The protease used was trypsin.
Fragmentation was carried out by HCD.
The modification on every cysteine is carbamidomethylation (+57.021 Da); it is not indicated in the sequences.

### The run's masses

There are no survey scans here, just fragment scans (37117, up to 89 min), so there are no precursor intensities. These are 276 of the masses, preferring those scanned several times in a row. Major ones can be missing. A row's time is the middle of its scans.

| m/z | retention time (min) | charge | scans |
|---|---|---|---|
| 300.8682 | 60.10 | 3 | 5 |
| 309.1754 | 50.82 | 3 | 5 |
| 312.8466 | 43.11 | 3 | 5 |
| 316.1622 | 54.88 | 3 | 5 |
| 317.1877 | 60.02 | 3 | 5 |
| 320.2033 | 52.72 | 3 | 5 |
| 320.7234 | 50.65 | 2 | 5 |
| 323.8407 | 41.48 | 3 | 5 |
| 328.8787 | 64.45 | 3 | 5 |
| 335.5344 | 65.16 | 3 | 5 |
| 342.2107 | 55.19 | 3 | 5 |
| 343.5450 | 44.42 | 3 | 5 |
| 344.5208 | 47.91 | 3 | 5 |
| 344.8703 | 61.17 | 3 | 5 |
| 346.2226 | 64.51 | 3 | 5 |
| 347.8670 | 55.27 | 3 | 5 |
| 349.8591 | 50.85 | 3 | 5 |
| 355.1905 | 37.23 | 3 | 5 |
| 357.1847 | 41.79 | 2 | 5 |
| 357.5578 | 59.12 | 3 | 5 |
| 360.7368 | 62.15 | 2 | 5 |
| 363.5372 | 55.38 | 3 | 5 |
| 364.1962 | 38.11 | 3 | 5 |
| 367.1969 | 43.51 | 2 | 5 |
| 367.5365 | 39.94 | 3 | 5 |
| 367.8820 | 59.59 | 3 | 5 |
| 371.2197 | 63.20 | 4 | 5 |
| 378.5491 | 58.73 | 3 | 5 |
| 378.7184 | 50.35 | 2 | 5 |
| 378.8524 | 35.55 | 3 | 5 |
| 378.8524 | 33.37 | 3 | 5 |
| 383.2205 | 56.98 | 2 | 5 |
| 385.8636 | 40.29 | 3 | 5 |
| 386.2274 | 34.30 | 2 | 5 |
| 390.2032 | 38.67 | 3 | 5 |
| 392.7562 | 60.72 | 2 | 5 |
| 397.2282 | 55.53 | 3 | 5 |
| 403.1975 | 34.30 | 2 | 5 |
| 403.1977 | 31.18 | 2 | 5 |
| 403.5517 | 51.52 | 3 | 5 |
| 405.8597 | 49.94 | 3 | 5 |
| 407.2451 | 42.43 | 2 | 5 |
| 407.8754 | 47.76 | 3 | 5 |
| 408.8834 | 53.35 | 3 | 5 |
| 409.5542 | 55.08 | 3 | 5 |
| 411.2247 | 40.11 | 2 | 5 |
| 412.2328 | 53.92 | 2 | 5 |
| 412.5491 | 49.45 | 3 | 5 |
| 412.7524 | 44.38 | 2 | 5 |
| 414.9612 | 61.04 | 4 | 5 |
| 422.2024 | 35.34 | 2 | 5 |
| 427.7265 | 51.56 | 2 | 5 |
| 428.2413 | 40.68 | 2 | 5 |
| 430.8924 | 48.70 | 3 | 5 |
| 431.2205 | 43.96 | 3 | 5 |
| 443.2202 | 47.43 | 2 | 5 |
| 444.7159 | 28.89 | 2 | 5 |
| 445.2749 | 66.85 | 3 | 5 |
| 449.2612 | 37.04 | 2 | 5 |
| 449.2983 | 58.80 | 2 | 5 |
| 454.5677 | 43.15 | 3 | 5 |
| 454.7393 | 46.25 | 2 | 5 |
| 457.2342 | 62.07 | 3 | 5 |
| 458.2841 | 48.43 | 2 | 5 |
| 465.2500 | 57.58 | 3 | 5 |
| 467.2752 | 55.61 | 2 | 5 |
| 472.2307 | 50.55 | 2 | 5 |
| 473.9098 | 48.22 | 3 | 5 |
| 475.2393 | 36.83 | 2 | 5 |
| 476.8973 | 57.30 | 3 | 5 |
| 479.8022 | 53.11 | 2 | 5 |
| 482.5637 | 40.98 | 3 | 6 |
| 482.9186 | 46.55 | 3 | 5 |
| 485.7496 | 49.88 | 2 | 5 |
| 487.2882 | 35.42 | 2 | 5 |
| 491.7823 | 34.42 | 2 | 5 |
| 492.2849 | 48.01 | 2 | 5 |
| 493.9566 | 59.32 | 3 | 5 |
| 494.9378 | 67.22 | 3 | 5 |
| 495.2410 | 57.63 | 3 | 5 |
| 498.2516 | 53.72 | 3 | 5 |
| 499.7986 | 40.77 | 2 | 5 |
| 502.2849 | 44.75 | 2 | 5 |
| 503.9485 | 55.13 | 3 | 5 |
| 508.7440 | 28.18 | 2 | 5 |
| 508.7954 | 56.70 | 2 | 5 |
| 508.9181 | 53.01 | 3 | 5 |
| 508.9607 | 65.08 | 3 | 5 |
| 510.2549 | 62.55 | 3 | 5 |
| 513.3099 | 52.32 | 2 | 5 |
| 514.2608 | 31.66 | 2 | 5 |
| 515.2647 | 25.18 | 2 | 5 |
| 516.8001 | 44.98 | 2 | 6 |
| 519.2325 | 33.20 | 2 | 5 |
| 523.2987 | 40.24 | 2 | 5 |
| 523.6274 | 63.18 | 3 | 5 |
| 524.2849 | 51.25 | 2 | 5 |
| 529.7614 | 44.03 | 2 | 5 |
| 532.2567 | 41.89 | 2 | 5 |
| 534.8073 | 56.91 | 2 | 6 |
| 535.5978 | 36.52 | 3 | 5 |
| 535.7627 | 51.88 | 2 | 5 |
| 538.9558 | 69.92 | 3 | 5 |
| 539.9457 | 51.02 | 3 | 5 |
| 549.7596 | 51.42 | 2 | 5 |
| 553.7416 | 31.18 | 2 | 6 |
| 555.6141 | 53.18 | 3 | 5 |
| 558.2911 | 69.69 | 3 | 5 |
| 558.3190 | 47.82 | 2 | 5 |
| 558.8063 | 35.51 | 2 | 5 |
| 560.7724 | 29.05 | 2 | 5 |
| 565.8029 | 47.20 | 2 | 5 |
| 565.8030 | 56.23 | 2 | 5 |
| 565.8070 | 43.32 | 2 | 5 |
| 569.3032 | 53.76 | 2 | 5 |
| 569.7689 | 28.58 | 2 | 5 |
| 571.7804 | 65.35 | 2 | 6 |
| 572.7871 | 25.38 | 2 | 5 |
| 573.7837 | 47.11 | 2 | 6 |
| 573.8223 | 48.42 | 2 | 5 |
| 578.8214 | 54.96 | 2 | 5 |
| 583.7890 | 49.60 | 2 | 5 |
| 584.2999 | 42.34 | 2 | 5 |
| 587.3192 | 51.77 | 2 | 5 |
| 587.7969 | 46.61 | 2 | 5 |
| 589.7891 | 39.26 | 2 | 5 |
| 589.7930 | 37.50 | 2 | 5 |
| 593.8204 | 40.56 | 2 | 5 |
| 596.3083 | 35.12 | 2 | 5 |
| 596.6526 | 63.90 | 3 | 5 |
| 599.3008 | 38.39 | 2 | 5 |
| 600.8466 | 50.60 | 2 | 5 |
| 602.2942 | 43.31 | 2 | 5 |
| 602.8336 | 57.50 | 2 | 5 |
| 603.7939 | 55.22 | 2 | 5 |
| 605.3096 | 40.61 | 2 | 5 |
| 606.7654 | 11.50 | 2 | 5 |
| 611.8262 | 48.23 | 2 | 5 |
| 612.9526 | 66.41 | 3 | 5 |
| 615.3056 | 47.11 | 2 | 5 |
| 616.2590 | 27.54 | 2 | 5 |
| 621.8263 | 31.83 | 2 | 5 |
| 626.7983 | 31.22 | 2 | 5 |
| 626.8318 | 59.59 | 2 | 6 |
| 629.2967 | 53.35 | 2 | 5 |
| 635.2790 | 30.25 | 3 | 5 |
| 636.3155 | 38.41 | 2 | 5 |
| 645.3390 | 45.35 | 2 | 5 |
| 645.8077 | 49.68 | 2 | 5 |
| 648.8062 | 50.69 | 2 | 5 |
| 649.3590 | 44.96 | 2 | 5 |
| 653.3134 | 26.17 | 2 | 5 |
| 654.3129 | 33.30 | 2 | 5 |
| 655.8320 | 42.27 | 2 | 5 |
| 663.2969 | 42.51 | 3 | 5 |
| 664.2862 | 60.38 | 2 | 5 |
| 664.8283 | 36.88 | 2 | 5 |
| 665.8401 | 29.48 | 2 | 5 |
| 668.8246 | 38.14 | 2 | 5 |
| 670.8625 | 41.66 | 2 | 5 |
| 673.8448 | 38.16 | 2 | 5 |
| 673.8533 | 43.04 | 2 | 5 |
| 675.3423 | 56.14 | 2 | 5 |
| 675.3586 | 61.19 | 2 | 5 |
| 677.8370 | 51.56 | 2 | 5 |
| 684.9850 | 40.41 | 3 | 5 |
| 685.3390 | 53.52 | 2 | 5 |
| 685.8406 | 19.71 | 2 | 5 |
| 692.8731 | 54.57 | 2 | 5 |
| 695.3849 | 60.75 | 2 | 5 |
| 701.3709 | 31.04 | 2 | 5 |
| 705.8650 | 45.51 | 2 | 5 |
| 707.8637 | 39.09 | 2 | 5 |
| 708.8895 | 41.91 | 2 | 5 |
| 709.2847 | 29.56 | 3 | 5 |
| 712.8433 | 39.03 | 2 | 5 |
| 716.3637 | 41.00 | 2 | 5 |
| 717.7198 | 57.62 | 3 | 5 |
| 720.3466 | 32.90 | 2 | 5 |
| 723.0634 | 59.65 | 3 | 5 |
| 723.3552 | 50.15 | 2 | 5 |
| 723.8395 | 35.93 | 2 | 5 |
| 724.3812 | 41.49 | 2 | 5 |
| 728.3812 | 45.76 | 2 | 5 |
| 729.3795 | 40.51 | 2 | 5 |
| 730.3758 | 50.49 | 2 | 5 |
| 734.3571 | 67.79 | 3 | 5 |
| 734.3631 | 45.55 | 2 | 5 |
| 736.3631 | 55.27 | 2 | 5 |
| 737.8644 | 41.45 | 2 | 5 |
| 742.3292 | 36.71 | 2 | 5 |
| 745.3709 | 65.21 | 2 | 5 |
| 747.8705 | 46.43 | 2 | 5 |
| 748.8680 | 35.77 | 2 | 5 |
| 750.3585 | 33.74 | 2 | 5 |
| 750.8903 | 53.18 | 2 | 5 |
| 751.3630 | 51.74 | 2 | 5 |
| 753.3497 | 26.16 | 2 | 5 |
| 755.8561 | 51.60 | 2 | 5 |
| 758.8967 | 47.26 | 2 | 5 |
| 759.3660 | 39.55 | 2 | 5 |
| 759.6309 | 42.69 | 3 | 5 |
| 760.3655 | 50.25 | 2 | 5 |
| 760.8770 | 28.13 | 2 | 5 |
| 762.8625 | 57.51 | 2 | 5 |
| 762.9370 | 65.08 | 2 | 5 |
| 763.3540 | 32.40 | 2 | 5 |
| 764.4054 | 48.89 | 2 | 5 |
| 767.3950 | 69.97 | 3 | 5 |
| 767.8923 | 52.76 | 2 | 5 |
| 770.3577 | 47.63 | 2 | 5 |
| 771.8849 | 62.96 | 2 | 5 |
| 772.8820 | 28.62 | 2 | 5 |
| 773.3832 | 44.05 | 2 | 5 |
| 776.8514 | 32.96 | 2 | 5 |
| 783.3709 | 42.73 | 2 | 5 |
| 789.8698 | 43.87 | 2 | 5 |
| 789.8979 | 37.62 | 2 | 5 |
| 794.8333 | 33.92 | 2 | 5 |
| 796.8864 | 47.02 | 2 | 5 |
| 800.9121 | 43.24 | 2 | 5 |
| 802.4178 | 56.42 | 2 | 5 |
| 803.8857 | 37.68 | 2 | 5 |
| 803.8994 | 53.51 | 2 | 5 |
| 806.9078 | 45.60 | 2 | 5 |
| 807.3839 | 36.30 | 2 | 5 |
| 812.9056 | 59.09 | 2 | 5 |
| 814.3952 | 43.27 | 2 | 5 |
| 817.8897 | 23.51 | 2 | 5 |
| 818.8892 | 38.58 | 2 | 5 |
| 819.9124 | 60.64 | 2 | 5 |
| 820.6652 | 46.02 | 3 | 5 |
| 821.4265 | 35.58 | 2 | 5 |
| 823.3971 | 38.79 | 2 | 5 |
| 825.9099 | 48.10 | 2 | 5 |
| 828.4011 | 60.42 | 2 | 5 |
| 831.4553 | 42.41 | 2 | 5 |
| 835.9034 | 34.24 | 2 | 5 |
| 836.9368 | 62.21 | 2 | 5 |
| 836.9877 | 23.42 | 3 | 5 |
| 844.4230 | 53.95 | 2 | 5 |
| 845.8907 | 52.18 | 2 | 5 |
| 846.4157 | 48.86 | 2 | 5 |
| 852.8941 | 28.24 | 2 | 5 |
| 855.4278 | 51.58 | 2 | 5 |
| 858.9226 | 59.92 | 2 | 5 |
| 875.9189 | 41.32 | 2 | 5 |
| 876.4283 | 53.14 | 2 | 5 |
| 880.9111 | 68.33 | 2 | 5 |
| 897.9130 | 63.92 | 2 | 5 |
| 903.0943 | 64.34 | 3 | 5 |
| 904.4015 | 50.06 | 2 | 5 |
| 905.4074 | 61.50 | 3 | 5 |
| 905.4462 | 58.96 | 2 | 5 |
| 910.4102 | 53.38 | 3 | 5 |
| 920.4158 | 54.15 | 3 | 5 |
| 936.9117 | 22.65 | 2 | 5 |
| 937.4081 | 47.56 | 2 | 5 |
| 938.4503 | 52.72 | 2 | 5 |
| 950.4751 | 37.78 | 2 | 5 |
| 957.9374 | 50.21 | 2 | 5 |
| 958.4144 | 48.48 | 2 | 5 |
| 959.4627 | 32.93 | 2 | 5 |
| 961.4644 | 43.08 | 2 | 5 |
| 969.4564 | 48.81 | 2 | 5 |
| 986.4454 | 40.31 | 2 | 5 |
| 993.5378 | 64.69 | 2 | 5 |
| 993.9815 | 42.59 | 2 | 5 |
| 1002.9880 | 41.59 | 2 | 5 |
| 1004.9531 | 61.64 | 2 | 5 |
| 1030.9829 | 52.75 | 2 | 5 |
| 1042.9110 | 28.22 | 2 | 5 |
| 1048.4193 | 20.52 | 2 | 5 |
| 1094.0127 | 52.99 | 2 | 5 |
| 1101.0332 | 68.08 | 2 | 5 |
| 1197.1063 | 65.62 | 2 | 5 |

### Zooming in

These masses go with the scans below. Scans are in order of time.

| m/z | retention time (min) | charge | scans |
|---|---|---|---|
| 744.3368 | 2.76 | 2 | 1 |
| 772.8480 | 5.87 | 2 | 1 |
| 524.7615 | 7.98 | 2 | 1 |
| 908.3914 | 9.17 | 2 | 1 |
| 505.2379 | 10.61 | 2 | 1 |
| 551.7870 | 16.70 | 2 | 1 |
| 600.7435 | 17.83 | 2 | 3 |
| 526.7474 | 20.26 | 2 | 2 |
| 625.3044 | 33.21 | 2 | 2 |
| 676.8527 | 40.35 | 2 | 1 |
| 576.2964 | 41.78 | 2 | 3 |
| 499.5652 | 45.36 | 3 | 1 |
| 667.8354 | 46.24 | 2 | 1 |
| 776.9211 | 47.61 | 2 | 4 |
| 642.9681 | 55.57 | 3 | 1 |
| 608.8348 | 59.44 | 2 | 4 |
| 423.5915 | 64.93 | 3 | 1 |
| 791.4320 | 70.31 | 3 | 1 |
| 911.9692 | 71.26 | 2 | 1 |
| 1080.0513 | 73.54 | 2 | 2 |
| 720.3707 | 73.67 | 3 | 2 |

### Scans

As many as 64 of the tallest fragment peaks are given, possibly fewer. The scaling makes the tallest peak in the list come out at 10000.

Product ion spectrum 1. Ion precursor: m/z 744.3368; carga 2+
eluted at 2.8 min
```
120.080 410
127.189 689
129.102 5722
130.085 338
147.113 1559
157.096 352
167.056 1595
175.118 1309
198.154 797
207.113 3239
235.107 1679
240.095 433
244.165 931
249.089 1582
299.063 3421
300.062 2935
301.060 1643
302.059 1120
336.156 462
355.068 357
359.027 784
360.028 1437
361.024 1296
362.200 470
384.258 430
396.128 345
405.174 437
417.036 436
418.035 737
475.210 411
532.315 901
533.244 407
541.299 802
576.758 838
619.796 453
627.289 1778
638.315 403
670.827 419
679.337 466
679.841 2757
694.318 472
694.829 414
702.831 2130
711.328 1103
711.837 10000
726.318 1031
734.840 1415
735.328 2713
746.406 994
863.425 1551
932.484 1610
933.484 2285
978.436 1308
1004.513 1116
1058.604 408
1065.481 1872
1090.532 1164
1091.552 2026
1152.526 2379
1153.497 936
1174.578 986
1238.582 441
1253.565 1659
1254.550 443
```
Suggested sequence: SFTSSDSEDTKQR
Confidence in the match: 99%
Other contenders: none found
Fragment ions: 175.118 = y1+, 532.315 = y4+, 863.425 = y7+, 978.436 = y8+, 1065.481 = y9+, 533.244 = y9++, 1152.526 = y10+, 576.758 = y10++, 1253.565 = y11+, 627.289 = y11++, 235.107 = b2+, 336.156 = b3+, 405.174 = b4-H2O+, 207.113 = a2+, 735.328 = prec-H2O++, 120.080 = imm(F)

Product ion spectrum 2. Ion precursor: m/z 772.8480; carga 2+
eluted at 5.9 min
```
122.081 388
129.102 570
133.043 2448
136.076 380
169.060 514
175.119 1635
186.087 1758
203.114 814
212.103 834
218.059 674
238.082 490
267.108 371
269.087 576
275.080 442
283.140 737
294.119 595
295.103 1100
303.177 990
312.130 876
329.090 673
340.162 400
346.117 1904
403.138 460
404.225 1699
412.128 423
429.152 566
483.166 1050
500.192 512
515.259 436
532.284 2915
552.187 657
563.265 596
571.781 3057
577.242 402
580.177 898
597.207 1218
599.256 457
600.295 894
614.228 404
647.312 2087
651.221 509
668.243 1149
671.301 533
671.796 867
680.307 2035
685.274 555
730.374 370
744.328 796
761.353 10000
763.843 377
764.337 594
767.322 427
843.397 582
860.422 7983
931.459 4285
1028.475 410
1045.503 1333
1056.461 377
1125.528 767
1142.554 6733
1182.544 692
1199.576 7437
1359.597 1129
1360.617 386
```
Suggested sequence: ANCGPNAVNDQTQR
Confidence in the match: 99%
Other contenders: none found
Fragment ions: 175.119 = y1+, 303.177 = y2+, 404.225 = y3+, 532.284 = y4+, 647.312 = y5+, 761.353 = y6+, 860.422 = y7+, 931.459 = y8+, 1045.503 = y9+, 1142.554 = y10+, 571.781 = y10++, 1199.576 = y11+, 600.295 = y11++, 1359.597 = y12+, 680.307 = y12++, 186.087 = b2+, 346.117 = b3+, 403.138 = b4+, 500.192 = b5+, 685.274 = b7+, 515.259 = y4-NH3+, 744.328 = y6-NH3+, 843.397 = y7-NH3+, 1028.475 = y9-NH3+, 1125.528 = y10-NH3+, 563.265 = y10-NH3++, 1182.544 = y11-NH3+, 671.301 = y12-H2O++, 671.796 = y12-NH3++, 169.060 = b2-NH3+, 329.090 = b3-NH3+, 483.166 = b5-NH3+, 597.207 = b6-NH3+, 668.243 = b7-NH3+, 763.843 = prec-H2O++, 764.337 = prec-NH3++, 212.103 = int PN, 218.059 = int CG, 275.080 = int NC, 283.140 = int PNA, 340.162 = int GPNA, 429.152 = int NCGP, 133.043 = imm(C(cam))

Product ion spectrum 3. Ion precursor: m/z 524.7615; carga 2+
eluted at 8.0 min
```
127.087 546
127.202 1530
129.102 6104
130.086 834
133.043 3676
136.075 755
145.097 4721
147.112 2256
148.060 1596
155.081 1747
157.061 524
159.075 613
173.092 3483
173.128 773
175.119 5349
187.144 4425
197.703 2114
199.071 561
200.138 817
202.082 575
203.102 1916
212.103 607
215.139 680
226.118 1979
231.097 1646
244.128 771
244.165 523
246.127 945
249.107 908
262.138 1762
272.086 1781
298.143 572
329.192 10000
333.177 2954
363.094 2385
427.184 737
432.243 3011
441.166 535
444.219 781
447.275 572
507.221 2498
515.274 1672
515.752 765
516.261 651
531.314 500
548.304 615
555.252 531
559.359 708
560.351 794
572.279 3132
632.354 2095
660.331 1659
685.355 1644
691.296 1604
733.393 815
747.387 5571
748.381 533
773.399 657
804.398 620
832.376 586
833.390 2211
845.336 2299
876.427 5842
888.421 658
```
Suggested sequence: ATEDTVVADK
Confidence in the match: 99%
Other contenders: none found
Fragment ions: 147.112 = y1+, 262.138 = y2+, 333.177 = y3+, 432.243 = y4+, 531.314 = y5+, 632.354 = y6+, 747.387 = y7+, 876.427 = y8+, 173.092 = b2+, 129.102 = y1-H2O+, 130.086 = y1-NH3+, 244.128 = y2-H2O+, 155.081 = b2-H2O+, 145.097 = a2+, 515.752 = prec-H2O++

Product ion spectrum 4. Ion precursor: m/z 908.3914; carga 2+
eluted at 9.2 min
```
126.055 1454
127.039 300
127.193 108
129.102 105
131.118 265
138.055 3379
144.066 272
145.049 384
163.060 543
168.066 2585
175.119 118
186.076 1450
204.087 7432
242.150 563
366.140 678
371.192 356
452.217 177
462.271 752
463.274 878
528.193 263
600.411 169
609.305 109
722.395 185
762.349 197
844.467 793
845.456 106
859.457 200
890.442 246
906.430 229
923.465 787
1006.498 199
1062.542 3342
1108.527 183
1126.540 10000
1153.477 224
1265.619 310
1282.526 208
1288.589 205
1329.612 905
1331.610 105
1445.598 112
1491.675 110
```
Suggested sequence: LQEYENDQNTEAM[+15.9949]SK
Confidence in the match: 90%
Other contenders: none found
Fragment ions: 452.217 = y4+, 1153.477 = y10+, 1282.526 = y11+, 242.150 = b2+, 371.192 = b3+, 129.102 = y1-H2O+

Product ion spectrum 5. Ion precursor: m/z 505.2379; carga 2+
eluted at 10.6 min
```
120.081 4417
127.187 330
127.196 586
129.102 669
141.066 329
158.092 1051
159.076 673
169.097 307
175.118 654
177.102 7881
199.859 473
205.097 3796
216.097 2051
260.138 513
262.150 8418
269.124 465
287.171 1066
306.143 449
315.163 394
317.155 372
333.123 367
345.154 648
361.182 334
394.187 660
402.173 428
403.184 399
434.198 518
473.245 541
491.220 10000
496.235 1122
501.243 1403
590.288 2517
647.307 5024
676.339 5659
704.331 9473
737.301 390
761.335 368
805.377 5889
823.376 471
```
Suggested sequence: GFTGGVGGDSR
Confidence in the match: 99%
Other contenders: none found
Fragment ions: 175.118 = y1+, 262.150 = y2+, 434.198 = y4+, 491.220 = y5+, 590.288 = y6+, 647.307 = y7+, 704.331 = y8+, 805.377 = y9+, 205.097 = b2+, 306.143 = b3+, 158.092 = y1-NH3+, 394.187 = y9-H2O++, 345.154 = b4-H2O+, 402.173 = b5-H2O+, 501.243 = b6-H2O+, 177.102 = a2+, 496.235 = prec-H2O++, 141.066 = int TG-H2O, 159.076 = int TG, 216.097 = int TGG, 315.163 = int TGGV, 120.081 = imm(F)

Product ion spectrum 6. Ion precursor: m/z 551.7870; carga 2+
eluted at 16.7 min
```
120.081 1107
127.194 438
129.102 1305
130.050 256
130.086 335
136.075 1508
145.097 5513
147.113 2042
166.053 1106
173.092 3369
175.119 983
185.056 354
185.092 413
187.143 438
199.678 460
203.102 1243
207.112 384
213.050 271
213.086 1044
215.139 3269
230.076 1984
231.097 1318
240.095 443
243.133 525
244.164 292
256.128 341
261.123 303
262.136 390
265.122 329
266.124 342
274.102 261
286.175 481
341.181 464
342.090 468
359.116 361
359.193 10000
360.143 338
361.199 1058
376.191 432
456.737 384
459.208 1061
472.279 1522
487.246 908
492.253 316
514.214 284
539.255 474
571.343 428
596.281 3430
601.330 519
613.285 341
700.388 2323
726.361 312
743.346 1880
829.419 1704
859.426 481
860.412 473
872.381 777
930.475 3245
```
Suggested sequence: TATEEVIPDK
Confidence in the match: 99%
Other contenders: none found
Fragment ions: 147.113 = y1+, 262.136 = y2+, 359.193 = y3+, 472.279 = y4+, 571.343 = y5+, 286.175 = y5++, 700.388 = y6+, 829.419 = y7+, 930.475 = y8+, 173.092 = b2+, 129.102 = y1-H2O+, 130.086 = y1-NH3+, 341.181 = y3-H2O+, 456.737 = y8-H2O++, 492.253 = y9-H2O++, 256.128 = b3-H2O+, 514.214 = b5-H2O+, 613.285 = b6-H2O+, 726.361 = b7-H2O+, 145.097 = a2+, 185.092 = int PD-CO, 203.102 = int TE-CO, 213.086 = int PD, 231.097 = int TE, 360.143 = int TEE, 459.208 = int TEEV

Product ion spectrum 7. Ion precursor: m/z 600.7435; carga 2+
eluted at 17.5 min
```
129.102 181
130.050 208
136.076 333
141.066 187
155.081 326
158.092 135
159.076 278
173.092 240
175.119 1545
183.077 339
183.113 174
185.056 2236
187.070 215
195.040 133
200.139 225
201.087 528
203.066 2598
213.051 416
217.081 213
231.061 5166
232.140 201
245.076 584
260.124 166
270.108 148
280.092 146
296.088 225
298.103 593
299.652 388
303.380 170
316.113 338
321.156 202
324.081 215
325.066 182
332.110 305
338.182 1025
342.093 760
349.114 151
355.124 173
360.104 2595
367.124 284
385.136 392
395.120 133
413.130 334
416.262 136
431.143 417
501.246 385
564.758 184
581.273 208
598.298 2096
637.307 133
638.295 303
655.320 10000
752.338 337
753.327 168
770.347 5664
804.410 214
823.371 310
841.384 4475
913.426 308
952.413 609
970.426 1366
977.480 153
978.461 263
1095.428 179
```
Suggested sequence: DDEADGPYYR
Confidence in the match: 99%
Other contenders: none found
Fragment ions: 175.119 = y1+, 338.182 = y2+, 501.246 = y3+, 598.298 = y4+, 655.320 = y5+, 770.347 = y6+, 841.384 = y7+, 970.426 = y8+, 231.061 = b2+, 360.104 = b3+, 431.143 = b4+, 158.092 = y1-NH3+, 321.156 = y2-NH3+, 581.273 = y4-NH3+, 638.295 = y5-NH3+, 752.338 = y6-H2O+, 753.327 = y6-NH3+, 823.371 = y7-H2O+, 952.413 = y8-H2O+, 213.051 = b2-H2O+, 342.093 = b3-H2O+, 413.130 = b4-H2O+, 203.066 = a2+, 332.110 = a3+, 155.081 = int GP, 159.076 = int AD-CO, 173.092 = int EA-CO, 183.077 = int EA-H2O, 187.070 = int AD, 201.087 = int EA, 217.081 = int DE-CO, 245.076 = int DE, 270.108 = int DGP, 298.103 = int DEA-H2O, 316.113 = int DEA, 136.076 = imm(Y)

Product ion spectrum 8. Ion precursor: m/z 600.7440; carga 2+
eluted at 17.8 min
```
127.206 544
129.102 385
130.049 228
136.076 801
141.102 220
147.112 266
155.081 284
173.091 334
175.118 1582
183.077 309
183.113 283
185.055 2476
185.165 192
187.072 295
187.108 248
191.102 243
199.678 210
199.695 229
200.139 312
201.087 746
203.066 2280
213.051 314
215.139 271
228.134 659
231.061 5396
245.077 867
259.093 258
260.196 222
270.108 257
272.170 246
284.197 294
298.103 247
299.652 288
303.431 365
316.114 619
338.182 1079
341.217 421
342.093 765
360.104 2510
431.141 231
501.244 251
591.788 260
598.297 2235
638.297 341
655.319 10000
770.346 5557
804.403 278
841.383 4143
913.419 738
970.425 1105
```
Same precursor as scan 7 and at about the same time. The peaks in common include scan 7's y1+, y2+, y3+, y4+, y5+, y6+, y7+ and y8+.
Suggested sequence: DDEADGPYYR
Confidence in the match: 99%
Other contenders: none found
Fragment ions: 175.118 = y1+, 338.182 = y2+, 501.244 = y3+, 598.297 = y4+, 655.319 = y5+, 770.346 = y6+, 841.383 = y7+, 970.425 = y8+, 231.061 = b2+, 360.104 = b3+, 431.141 = b4+, 638.297 = y5-NH3+, 213.051 = b2-H2O+, 342.093 = b3-H2O+, 203.066 = a2+, 155.081 = int GP, 173.091 = int EA-CO, 183.077 = int EA-H2O, 187.072 = int AD, 201.087 = int EA, 245.077 = int DE, 270.108 = int DGP, 298.103 = int DEA-H2O, 316.114 = int DEA, 136.076 = imm(Y)

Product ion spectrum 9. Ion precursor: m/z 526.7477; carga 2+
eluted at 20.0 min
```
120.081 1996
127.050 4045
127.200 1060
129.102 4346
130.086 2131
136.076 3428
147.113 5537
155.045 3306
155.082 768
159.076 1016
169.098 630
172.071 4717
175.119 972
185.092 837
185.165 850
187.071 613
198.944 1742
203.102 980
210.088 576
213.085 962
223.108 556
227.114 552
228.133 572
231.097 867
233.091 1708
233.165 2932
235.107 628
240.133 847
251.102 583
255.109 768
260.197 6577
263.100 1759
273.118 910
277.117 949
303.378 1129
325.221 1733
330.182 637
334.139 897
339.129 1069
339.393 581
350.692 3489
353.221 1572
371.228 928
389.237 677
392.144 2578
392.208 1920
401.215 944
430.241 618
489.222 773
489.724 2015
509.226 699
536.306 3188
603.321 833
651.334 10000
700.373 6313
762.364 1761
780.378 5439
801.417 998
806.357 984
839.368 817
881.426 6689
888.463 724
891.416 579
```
Suggested sequence: GNTEDFELK
Confidence in the match: 99%
Other contenders: none found
Fragment ions: 147.113 = y1+, 260.197 = y2+, 389.237 = y3+, 536.306 = y4+, 651.334 = y5+, 780.378 = y6+, 881.426 = y7+, 172.071 = b2+, 273.118 = b3+, 129.102 = y1-H2O+, 130.086 = y1-NH3+, 371.228 = y3-H2O+, 762.364 = y6-H2O+, 489.724 = y8-NH3++, 155.045 = b2-NH3+, 255.109 = b3-H2O+, 203.102 = int TE-CO, 213.085 = int TE-H2O, 231.097 = int TE, 235.107 = int DF-CO, 263.100 = int DF, 277.117 = int FE, 392.144 = int EDF, 120.081 = imm(F)

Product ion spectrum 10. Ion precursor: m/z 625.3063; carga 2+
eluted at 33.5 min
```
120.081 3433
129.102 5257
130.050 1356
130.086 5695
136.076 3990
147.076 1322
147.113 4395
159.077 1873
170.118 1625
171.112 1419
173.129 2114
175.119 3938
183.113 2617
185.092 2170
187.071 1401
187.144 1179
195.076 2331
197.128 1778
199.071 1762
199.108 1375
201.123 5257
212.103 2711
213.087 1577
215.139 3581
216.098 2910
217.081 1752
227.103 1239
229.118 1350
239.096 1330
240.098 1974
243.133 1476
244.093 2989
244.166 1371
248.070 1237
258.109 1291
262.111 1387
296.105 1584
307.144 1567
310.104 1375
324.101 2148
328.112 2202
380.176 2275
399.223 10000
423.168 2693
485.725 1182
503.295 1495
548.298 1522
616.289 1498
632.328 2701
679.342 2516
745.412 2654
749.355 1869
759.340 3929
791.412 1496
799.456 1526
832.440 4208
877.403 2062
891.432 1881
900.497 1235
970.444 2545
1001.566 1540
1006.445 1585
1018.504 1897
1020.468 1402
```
Suggested sequence: ETDASLEDQLK selected as M+1
Confidence in the match: 99%
Other contenders: none found
Fragment ions: 147.113 = y1+, 632.328 = y5+, 745.412 = y6+, 832.440 = y7+, 1018.504 = y9+, 129.102 = y1-H2O+, 130.086 = y1-NH3+, 213.087 = b2-H2O+, 328.112 = b3-H2O+, 616.289 = prec-NH3++

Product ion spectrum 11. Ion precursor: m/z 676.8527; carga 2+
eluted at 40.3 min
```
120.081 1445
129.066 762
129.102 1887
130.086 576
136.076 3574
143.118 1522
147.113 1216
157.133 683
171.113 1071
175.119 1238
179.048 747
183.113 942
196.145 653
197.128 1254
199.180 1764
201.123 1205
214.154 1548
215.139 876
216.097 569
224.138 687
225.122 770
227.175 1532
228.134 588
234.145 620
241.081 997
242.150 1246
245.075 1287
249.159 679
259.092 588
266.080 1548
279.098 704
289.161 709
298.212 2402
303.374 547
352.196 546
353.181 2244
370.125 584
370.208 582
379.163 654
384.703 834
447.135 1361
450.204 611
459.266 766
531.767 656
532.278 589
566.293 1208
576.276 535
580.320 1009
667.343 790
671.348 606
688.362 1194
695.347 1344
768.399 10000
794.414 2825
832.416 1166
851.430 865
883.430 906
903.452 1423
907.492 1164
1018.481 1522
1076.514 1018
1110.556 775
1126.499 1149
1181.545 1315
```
Suggested sequence: QIQVDPPDVQGR selected as M+1
Confidence in the match: 99%
Other contenders: none found
Fragment ions: 175.119 = y1+, 459.266 = y4+, 671.348 = y6+, 768.399 = y7+, 384.703 = y7++, 883.430 = y8+, 1110.556 = y10+, 242.150 = b2+, 370.208 = b3+, 224.138 = b2-H2O+, 225.122 = b2-NH3+, 352.196 = b3-H2O+, 353.181 = b3-NH3+, 566.293 = b5-H2O+, 214.154 = a2+, 667.343 = prec-H2O++

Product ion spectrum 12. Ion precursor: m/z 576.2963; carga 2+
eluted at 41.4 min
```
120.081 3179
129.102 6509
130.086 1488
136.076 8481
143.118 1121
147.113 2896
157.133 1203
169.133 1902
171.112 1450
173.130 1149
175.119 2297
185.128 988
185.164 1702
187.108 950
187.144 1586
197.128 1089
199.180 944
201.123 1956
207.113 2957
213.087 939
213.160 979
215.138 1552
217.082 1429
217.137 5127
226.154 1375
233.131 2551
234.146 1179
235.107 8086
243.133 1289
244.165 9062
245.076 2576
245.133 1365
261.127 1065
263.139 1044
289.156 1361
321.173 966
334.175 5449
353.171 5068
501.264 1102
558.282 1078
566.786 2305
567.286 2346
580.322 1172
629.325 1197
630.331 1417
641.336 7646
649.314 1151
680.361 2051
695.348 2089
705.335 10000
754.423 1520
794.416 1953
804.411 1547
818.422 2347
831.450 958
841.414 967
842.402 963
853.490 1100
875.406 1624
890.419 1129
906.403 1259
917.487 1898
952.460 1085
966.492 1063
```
Suggested sequence: YAVLPM[+15.9949]AQSR
Confidence in the match: 90%
Other contenders: none found
Fragment ions: 175.119 = y1+, 705.335 = y6+, 353.171 = y6++, 818.422 = y7+, 917.487 = y8+, 235.107 = b2+, 334.175 = b3+, 641.336 = y6-CH4SO+, 321.173 = y6-CH4SO++, 754.423 = y7-CH4SO+, 853.490 = y8-CH4SO+, 207.113 = a2+, 567.286 = prec-H2O++, 136.076 = imm(Y)

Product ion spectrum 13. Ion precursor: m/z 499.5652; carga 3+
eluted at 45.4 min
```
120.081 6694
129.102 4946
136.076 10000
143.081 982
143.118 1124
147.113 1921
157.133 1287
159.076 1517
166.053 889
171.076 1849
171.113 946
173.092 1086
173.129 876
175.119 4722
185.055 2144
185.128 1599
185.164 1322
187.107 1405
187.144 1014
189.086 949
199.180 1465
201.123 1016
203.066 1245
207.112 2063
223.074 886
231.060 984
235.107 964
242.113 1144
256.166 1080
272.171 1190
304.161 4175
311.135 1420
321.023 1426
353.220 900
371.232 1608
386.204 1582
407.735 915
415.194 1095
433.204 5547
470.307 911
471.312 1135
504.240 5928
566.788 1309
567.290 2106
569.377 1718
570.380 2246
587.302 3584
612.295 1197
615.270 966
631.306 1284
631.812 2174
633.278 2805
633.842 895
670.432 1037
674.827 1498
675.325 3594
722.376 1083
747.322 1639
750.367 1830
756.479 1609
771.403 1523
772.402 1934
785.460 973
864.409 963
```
Suggested sequence: no reliable match

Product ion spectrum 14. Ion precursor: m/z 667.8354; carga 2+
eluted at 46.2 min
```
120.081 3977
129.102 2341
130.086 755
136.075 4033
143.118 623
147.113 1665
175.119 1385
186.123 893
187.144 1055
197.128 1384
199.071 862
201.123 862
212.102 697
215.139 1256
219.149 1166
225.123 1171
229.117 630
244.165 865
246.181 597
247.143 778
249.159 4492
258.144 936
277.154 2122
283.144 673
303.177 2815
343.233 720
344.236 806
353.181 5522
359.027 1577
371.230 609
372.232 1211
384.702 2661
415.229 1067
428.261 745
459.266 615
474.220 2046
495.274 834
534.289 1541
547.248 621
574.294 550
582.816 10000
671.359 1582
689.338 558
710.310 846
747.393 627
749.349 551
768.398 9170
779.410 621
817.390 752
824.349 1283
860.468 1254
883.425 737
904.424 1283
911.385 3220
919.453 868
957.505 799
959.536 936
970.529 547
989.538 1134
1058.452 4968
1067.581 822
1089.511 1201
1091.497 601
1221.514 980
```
Suggested sequence: [-17.0265]-QIQVDPPDVQGR
Confidence in the match: 90%
Other contenders: none found
Fragment ions: 175.119 = y1+, 459.266 = y4+, 574.294 = y5+, 768.398 = y7+, 384.702 = y7++, 883.425 = y8+, 225.123 = b2+, 353.181 = b3+, 197.128 = a2+
Likely also present: IYFSNYEDQR [z=2] - 277.154 = b2+, 303.177 = y2+, 547.248 = y4+, 710.310 = y5+, 824.349 = y6+, 911.385 = y7+, 1058.452 = y8+, 1221.514 = y9+

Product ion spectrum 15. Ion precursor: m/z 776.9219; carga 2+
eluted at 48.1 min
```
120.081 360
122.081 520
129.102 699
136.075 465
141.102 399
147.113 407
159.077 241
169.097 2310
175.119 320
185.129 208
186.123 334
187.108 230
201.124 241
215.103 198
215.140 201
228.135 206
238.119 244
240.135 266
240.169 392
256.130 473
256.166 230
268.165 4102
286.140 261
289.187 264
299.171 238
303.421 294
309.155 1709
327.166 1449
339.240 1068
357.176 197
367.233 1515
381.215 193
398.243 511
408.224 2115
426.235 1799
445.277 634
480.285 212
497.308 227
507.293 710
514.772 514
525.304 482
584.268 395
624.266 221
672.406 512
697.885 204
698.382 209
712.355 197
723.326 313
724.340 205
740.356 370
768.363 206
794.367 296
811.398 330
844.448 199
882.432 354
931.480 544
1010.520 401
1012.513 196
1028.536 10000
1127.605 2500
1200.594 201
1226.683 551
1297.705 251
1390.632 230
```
Suggested sequence: SAPAVVPSGDNIGVAAK
Confidence in the match: 99%
Other contenders: none found
Fragment ions: 147.113 = y1+, 289.187 = y3+, 445.277 = y5+, 672.406 = y7+, 844.448 = y9+, 931.480 = y10+, 1028.536 = y11+, 514.772 = y11++, 1127.605 = y12+, 1226.683 = y13+, 1297.705 = y14+, 697.885 = y15++, 159.077 = b2+, 256.130 = b3+, 327.166 = b4+, 426.235 = b5+, 525.304 = b6+, 129.102 = y1-H2O+, 201.124 = y2-NH3+, 1010.520 = y11-H2O+, 238.119 = b3-H2O+, 309.155 = b4-H2O+, 408.224 = b5-H2O+, 507.293 = b6-H2O+, 228.135 = a3+, 299.171 = a4+, 398.243 = a5+, 497.308 = a6+, 141.102 = int AP-CO, 169.097 = int AP, 240.135 = int APA, 268.165 = int PAV, 367.233 = int PAVV, 584.268 = int PSGDNI, 698.382 = y15++ isotope

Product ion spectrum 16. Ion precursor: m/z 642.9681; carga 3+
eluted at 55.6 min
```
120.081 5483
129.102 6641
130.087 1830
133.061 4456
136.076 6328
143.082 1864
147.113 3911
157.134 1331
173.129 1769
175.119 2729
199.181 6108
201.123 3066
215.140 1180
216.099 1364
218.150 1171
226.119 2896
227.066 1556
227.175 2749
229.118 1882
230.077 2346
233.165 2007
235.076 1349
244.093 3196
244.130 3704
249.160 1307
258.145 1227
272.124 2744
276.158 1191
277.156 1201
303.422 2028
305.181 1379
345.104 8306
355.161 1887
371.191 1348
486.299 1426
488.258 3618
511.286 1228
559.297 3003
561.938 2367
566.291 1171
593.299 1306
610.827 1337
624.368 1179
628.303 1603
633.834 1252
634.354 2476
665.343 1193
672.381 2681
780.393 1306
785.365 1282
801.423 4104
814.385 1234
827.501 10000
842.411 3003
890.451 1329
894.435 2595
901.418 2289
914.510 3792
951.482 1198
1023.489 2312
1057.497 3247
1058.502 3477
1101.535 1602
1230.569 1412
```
Suggested sequence: DQPQEVESLSWHADGTK
Confidence in the match: 99%
Other contenders: none found
Fragment ions: 147.113 = y1+, 305.181 = y3+, 628.303 = y6+, 814.385 = y7+, 901.418 = y8+, 1101.535 = y10+, 1230.569 = y11+, 842.411 = y15++, 561.938 = y15+++, 244.093 = b2+, 129.102 = y1-H2O+, 130.087 = y1-NH3+, 785.365 = y14-NH3++, 227.066 = b2-NH3+, 216.099 = a2+

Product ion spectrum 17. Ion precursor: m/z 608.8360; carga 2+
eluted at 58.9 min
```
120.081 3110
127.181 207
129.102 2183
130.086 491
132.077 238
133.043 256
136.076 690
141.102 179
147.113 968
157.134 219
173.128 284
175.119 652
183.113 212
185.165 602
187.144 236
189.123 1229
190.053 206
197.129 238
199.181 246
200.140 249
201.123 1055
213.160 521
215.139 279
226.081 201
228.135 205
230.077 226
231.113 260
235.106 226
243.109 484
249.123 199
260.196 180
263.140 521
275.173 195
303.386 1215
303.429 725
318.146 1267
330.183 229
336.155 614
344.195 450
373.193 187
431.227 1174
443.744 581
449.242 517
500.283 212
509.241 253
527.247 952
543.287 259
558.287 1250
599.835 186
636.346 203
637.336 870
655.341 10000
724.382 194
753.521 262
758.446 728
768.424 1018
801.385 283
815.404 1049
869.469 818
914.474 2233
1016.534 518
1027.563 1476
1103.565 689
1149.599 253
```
Suggested sequence: no reliable match

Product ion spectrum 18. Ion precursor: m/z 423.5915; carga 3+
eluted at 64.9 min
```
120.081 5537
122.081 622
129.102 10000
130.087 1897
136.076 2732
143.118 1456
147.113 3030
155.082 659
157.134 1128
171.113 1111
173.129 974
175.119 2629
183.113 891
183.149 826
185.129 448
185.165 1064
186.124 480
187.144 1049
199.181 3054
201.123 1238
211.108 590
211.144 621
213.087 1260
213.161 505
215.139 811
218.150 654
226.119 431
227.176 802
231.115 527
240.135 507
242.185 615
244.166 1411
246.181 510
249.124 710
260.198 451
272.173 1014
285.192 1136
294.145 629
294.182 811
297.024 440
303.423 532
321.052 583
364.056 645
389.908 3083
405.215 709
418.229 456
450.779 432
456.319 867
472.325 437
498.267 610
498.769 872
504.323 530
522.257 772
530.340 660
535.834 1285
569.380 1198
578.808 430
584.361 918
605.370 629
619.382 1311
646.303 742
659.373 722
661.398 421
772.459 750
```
Suggested sequence: TPGLKLEAIQAK
Confidence in the match: 99%
Other contenders: none found
Fragment ions: 147.113 = y1+, 218.150 = y2+, 659.373 = y6+, 772.459 = y7+, 450.779 = y8++, 535.834 = y10++, 584.361 = y11++, 389.908 = y11+++, 129.102 = y1-H2O+, 130.087 = y1-NH3+, 201.123 = y2-NH3+, 171.113 = a2+

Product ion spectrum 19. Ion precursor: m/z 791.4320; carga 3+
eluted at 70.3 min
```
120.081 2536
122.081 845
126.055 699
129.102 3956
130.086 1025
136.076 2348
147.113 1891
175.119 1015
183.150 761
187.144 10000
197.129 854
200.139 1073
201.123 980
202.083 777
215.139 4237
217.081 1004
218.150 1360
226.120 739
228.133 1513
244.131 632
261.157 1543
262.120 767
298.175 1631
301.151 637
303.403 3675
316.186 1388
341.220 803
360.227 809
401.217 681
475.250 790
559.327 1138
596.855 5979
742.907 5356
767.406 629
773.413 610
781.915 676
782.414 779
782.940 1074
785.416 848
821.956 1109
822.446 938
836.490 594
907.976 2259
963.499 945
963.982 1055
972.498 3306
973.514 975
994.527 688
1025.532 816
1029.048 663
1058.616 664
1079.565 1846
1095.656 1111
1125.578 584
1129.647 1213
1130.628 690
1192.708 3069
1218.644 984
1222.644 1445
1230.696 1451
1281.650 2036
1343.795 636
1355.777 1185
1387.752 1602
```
Suggested sequence: TITIEGDGNQLTAEELKDIIAK
Confidence in the match: 90%
Other contenders: none found
Fragment ions: 147.113 = y1+, 218.150 = y2+, 1058.616 = y9+, 1129.647 = y10+, 1230.696 = y11+, 1343.795 = y12+, 821.956 = y15++, 907.976 = y17++, 972.498 = y18++, 1029.048 = y19++, 1079.565 = y20++, 215.139 = b2+, 316.186 = b3+, 129.102 = y1-H2O+, 130.086 = y1-NH3+, 200.139 = y2-H2O+, 201.123 = y2-NH3+, 963.499 = y18-H2O++, 963.982 = y18-NH3++, 197.129 = b2-H2O+, 298.175 = b3-H2O+, 187.144 = a2+, 785.416 = prec-H2O+++

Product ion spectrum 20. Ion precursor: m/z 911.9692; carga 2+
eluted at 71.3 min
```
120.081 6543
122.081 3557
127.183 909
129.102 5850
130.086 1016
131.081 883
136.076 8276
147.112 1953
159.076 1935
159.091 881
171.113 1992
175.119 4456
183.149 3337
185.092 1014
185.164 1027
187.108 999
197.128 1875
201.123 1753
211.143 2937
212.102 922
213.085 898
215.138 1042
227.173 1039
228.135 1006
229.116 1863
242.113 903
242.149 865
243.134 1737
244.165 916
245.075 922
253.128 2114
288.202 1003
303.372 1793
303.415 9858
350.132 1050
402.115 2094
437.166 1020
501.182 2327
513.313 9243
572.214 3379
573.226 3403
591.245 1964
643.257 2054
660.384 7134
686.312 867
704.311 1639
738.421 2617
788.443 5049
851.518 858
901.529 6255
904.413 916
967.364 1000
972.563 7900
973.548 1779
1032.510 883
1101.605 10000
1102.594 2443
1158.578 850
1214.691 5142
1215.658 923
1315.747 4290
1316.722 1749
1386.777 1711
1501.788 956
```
Suggested sequence: SAYDATLEALQFPQIR
Confidence in the match: 99%
Other contenders: none found
Fragment ions: 175.119 = y1+, 288.202 = y2+, 513.313 = y4+, 660.384 = y5+, 788.443 = y6+, 901.529 = y7+, 972.563 = y8+, 1101.605 = y9+, 1214.691 = y10+, 1315.747 = y11+, 1386.777 = y12+, 1501.788 = y13+, 159.076 = b2+, 437.166 = b4+, 591.245 = b6-H2O+, 904.413 = b9-H2O+, 131.081 = a2+, 197.128 = int TL-H2O, 215.138 = int TL, 242.149 = int LQ, 243.134 = int LE, 350.132 = int AYD, 120.081 = imm(F), 136.076 = imm(Y)

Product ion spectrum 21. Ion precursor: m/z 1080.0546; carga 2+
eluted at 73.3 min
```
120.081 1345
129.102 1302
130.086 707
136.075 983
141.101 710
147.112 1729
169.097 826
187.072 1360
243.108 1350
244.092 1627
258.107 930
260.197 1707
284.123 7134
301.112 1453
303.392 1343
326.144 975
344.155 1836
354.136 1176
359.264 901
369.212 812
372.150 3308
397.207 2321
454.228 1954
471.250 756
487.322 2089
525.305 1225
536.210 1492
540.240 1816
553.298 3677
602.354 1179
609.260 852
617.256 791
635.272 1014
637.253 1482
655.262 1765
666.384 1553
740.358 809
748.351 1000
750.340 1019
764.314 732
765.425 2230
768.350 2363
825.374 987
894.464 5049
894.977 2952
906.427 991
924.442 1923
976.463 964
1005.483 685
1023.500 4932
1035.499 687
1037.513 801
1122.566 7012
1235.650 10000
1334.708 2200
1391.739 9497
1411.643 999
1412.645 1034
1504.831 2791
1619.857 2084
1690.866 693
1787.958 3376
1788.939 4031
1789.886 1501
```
Suggested sequence: no reliable match

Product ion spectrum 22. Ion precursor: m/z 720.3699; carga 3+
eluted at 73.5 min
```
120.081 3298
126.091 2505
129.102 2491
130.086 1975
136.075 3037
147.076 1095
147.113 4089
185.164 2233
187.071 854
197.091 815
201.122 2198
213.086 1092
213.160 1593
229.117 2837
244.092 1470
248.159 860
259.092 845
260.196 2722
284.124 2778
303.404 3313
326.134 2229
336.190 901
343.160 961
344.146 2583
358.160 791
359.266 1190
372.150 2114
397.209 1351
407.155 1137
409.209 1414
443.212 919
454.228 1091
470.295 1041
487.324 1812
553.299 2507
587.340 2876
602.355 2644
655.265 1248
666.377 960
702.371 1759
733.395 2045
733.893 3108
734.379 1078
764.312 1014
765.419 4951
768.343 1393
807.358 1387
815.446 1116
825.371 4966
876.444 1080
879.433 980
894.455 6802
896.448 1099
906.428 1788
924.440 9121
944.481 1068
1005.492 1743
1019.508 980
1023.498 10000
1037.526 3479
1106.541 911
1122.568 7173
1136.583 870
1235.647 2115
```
Suggested sequence: no peptide assigned

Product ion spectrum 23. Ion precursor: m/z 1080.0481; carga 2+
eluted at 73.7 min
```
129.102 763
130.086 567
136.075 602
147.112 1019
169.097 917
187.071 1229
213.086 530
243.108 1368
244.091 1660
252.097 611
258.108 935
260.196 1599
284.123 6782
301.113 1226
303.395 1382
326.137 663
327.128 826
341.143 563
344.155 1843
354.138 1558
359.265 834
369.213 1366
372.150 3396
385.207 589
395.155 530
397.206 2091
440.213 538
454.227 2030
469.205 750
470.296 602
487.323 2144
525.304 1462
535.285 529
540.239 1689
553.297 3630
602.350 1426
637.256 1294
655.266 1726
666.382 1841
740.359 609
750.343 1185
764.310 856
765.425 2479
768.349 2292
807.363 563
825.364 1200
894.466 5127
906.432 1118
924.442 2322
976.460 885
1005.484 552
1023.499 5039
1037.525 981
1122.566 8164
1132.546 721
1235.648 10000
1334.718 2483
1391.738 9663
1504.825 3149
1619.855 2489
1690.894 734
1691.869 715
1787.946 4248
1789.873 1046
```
Suggested sequence: no peptide assigned

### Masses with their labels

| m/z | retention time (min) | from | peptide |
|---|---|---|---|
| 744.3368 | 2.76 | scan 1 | SFTSSDSEDTKQR |
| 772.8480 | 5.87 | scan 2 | ANCGPNAVNDQTQR |
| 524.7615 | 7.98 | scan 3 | ATEDTVVADK |
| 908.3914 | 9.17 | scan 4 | LQEYENDQNTEAM[+15.9949]SK |
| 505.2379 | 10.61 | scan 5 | GFTGGVGGDSR |
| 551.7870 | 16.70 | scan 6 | TATEEVIPDK |
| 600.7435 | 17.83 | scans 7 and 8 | DDEADGPYYR |
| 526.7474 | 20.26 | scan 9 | GNTEDFELK |
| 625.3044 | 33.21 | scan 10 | ETDASLEDQLK selected as M+1 |
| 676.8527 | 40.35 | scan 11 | QIQVDPPDVQGR selected as M+1 |
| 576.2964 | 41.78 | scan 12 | YAVLPM[+15.9949]AQSR |
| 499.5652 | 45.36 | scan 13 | unknown |
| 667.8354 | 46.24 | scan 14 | [-17.0265]-QIQVDPPDVQGR |
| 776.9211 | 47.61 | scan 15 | SAPAVVPSGDNIGVAAK |
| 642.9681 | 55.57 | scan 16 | DQPQEVESLSWHADGTK |
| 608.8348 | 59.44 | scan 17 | unknown |
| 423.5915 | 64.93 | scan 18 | TPGLKLEAIQAK |
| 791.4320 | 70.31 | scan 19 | TITIEGDGNQLTAEELKDIIAK |
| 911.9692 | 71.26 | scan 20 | SAYDATLEALQFPQIR |
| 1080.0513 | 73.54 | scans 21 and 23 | unknown |
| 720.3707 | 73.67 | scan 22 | unknown |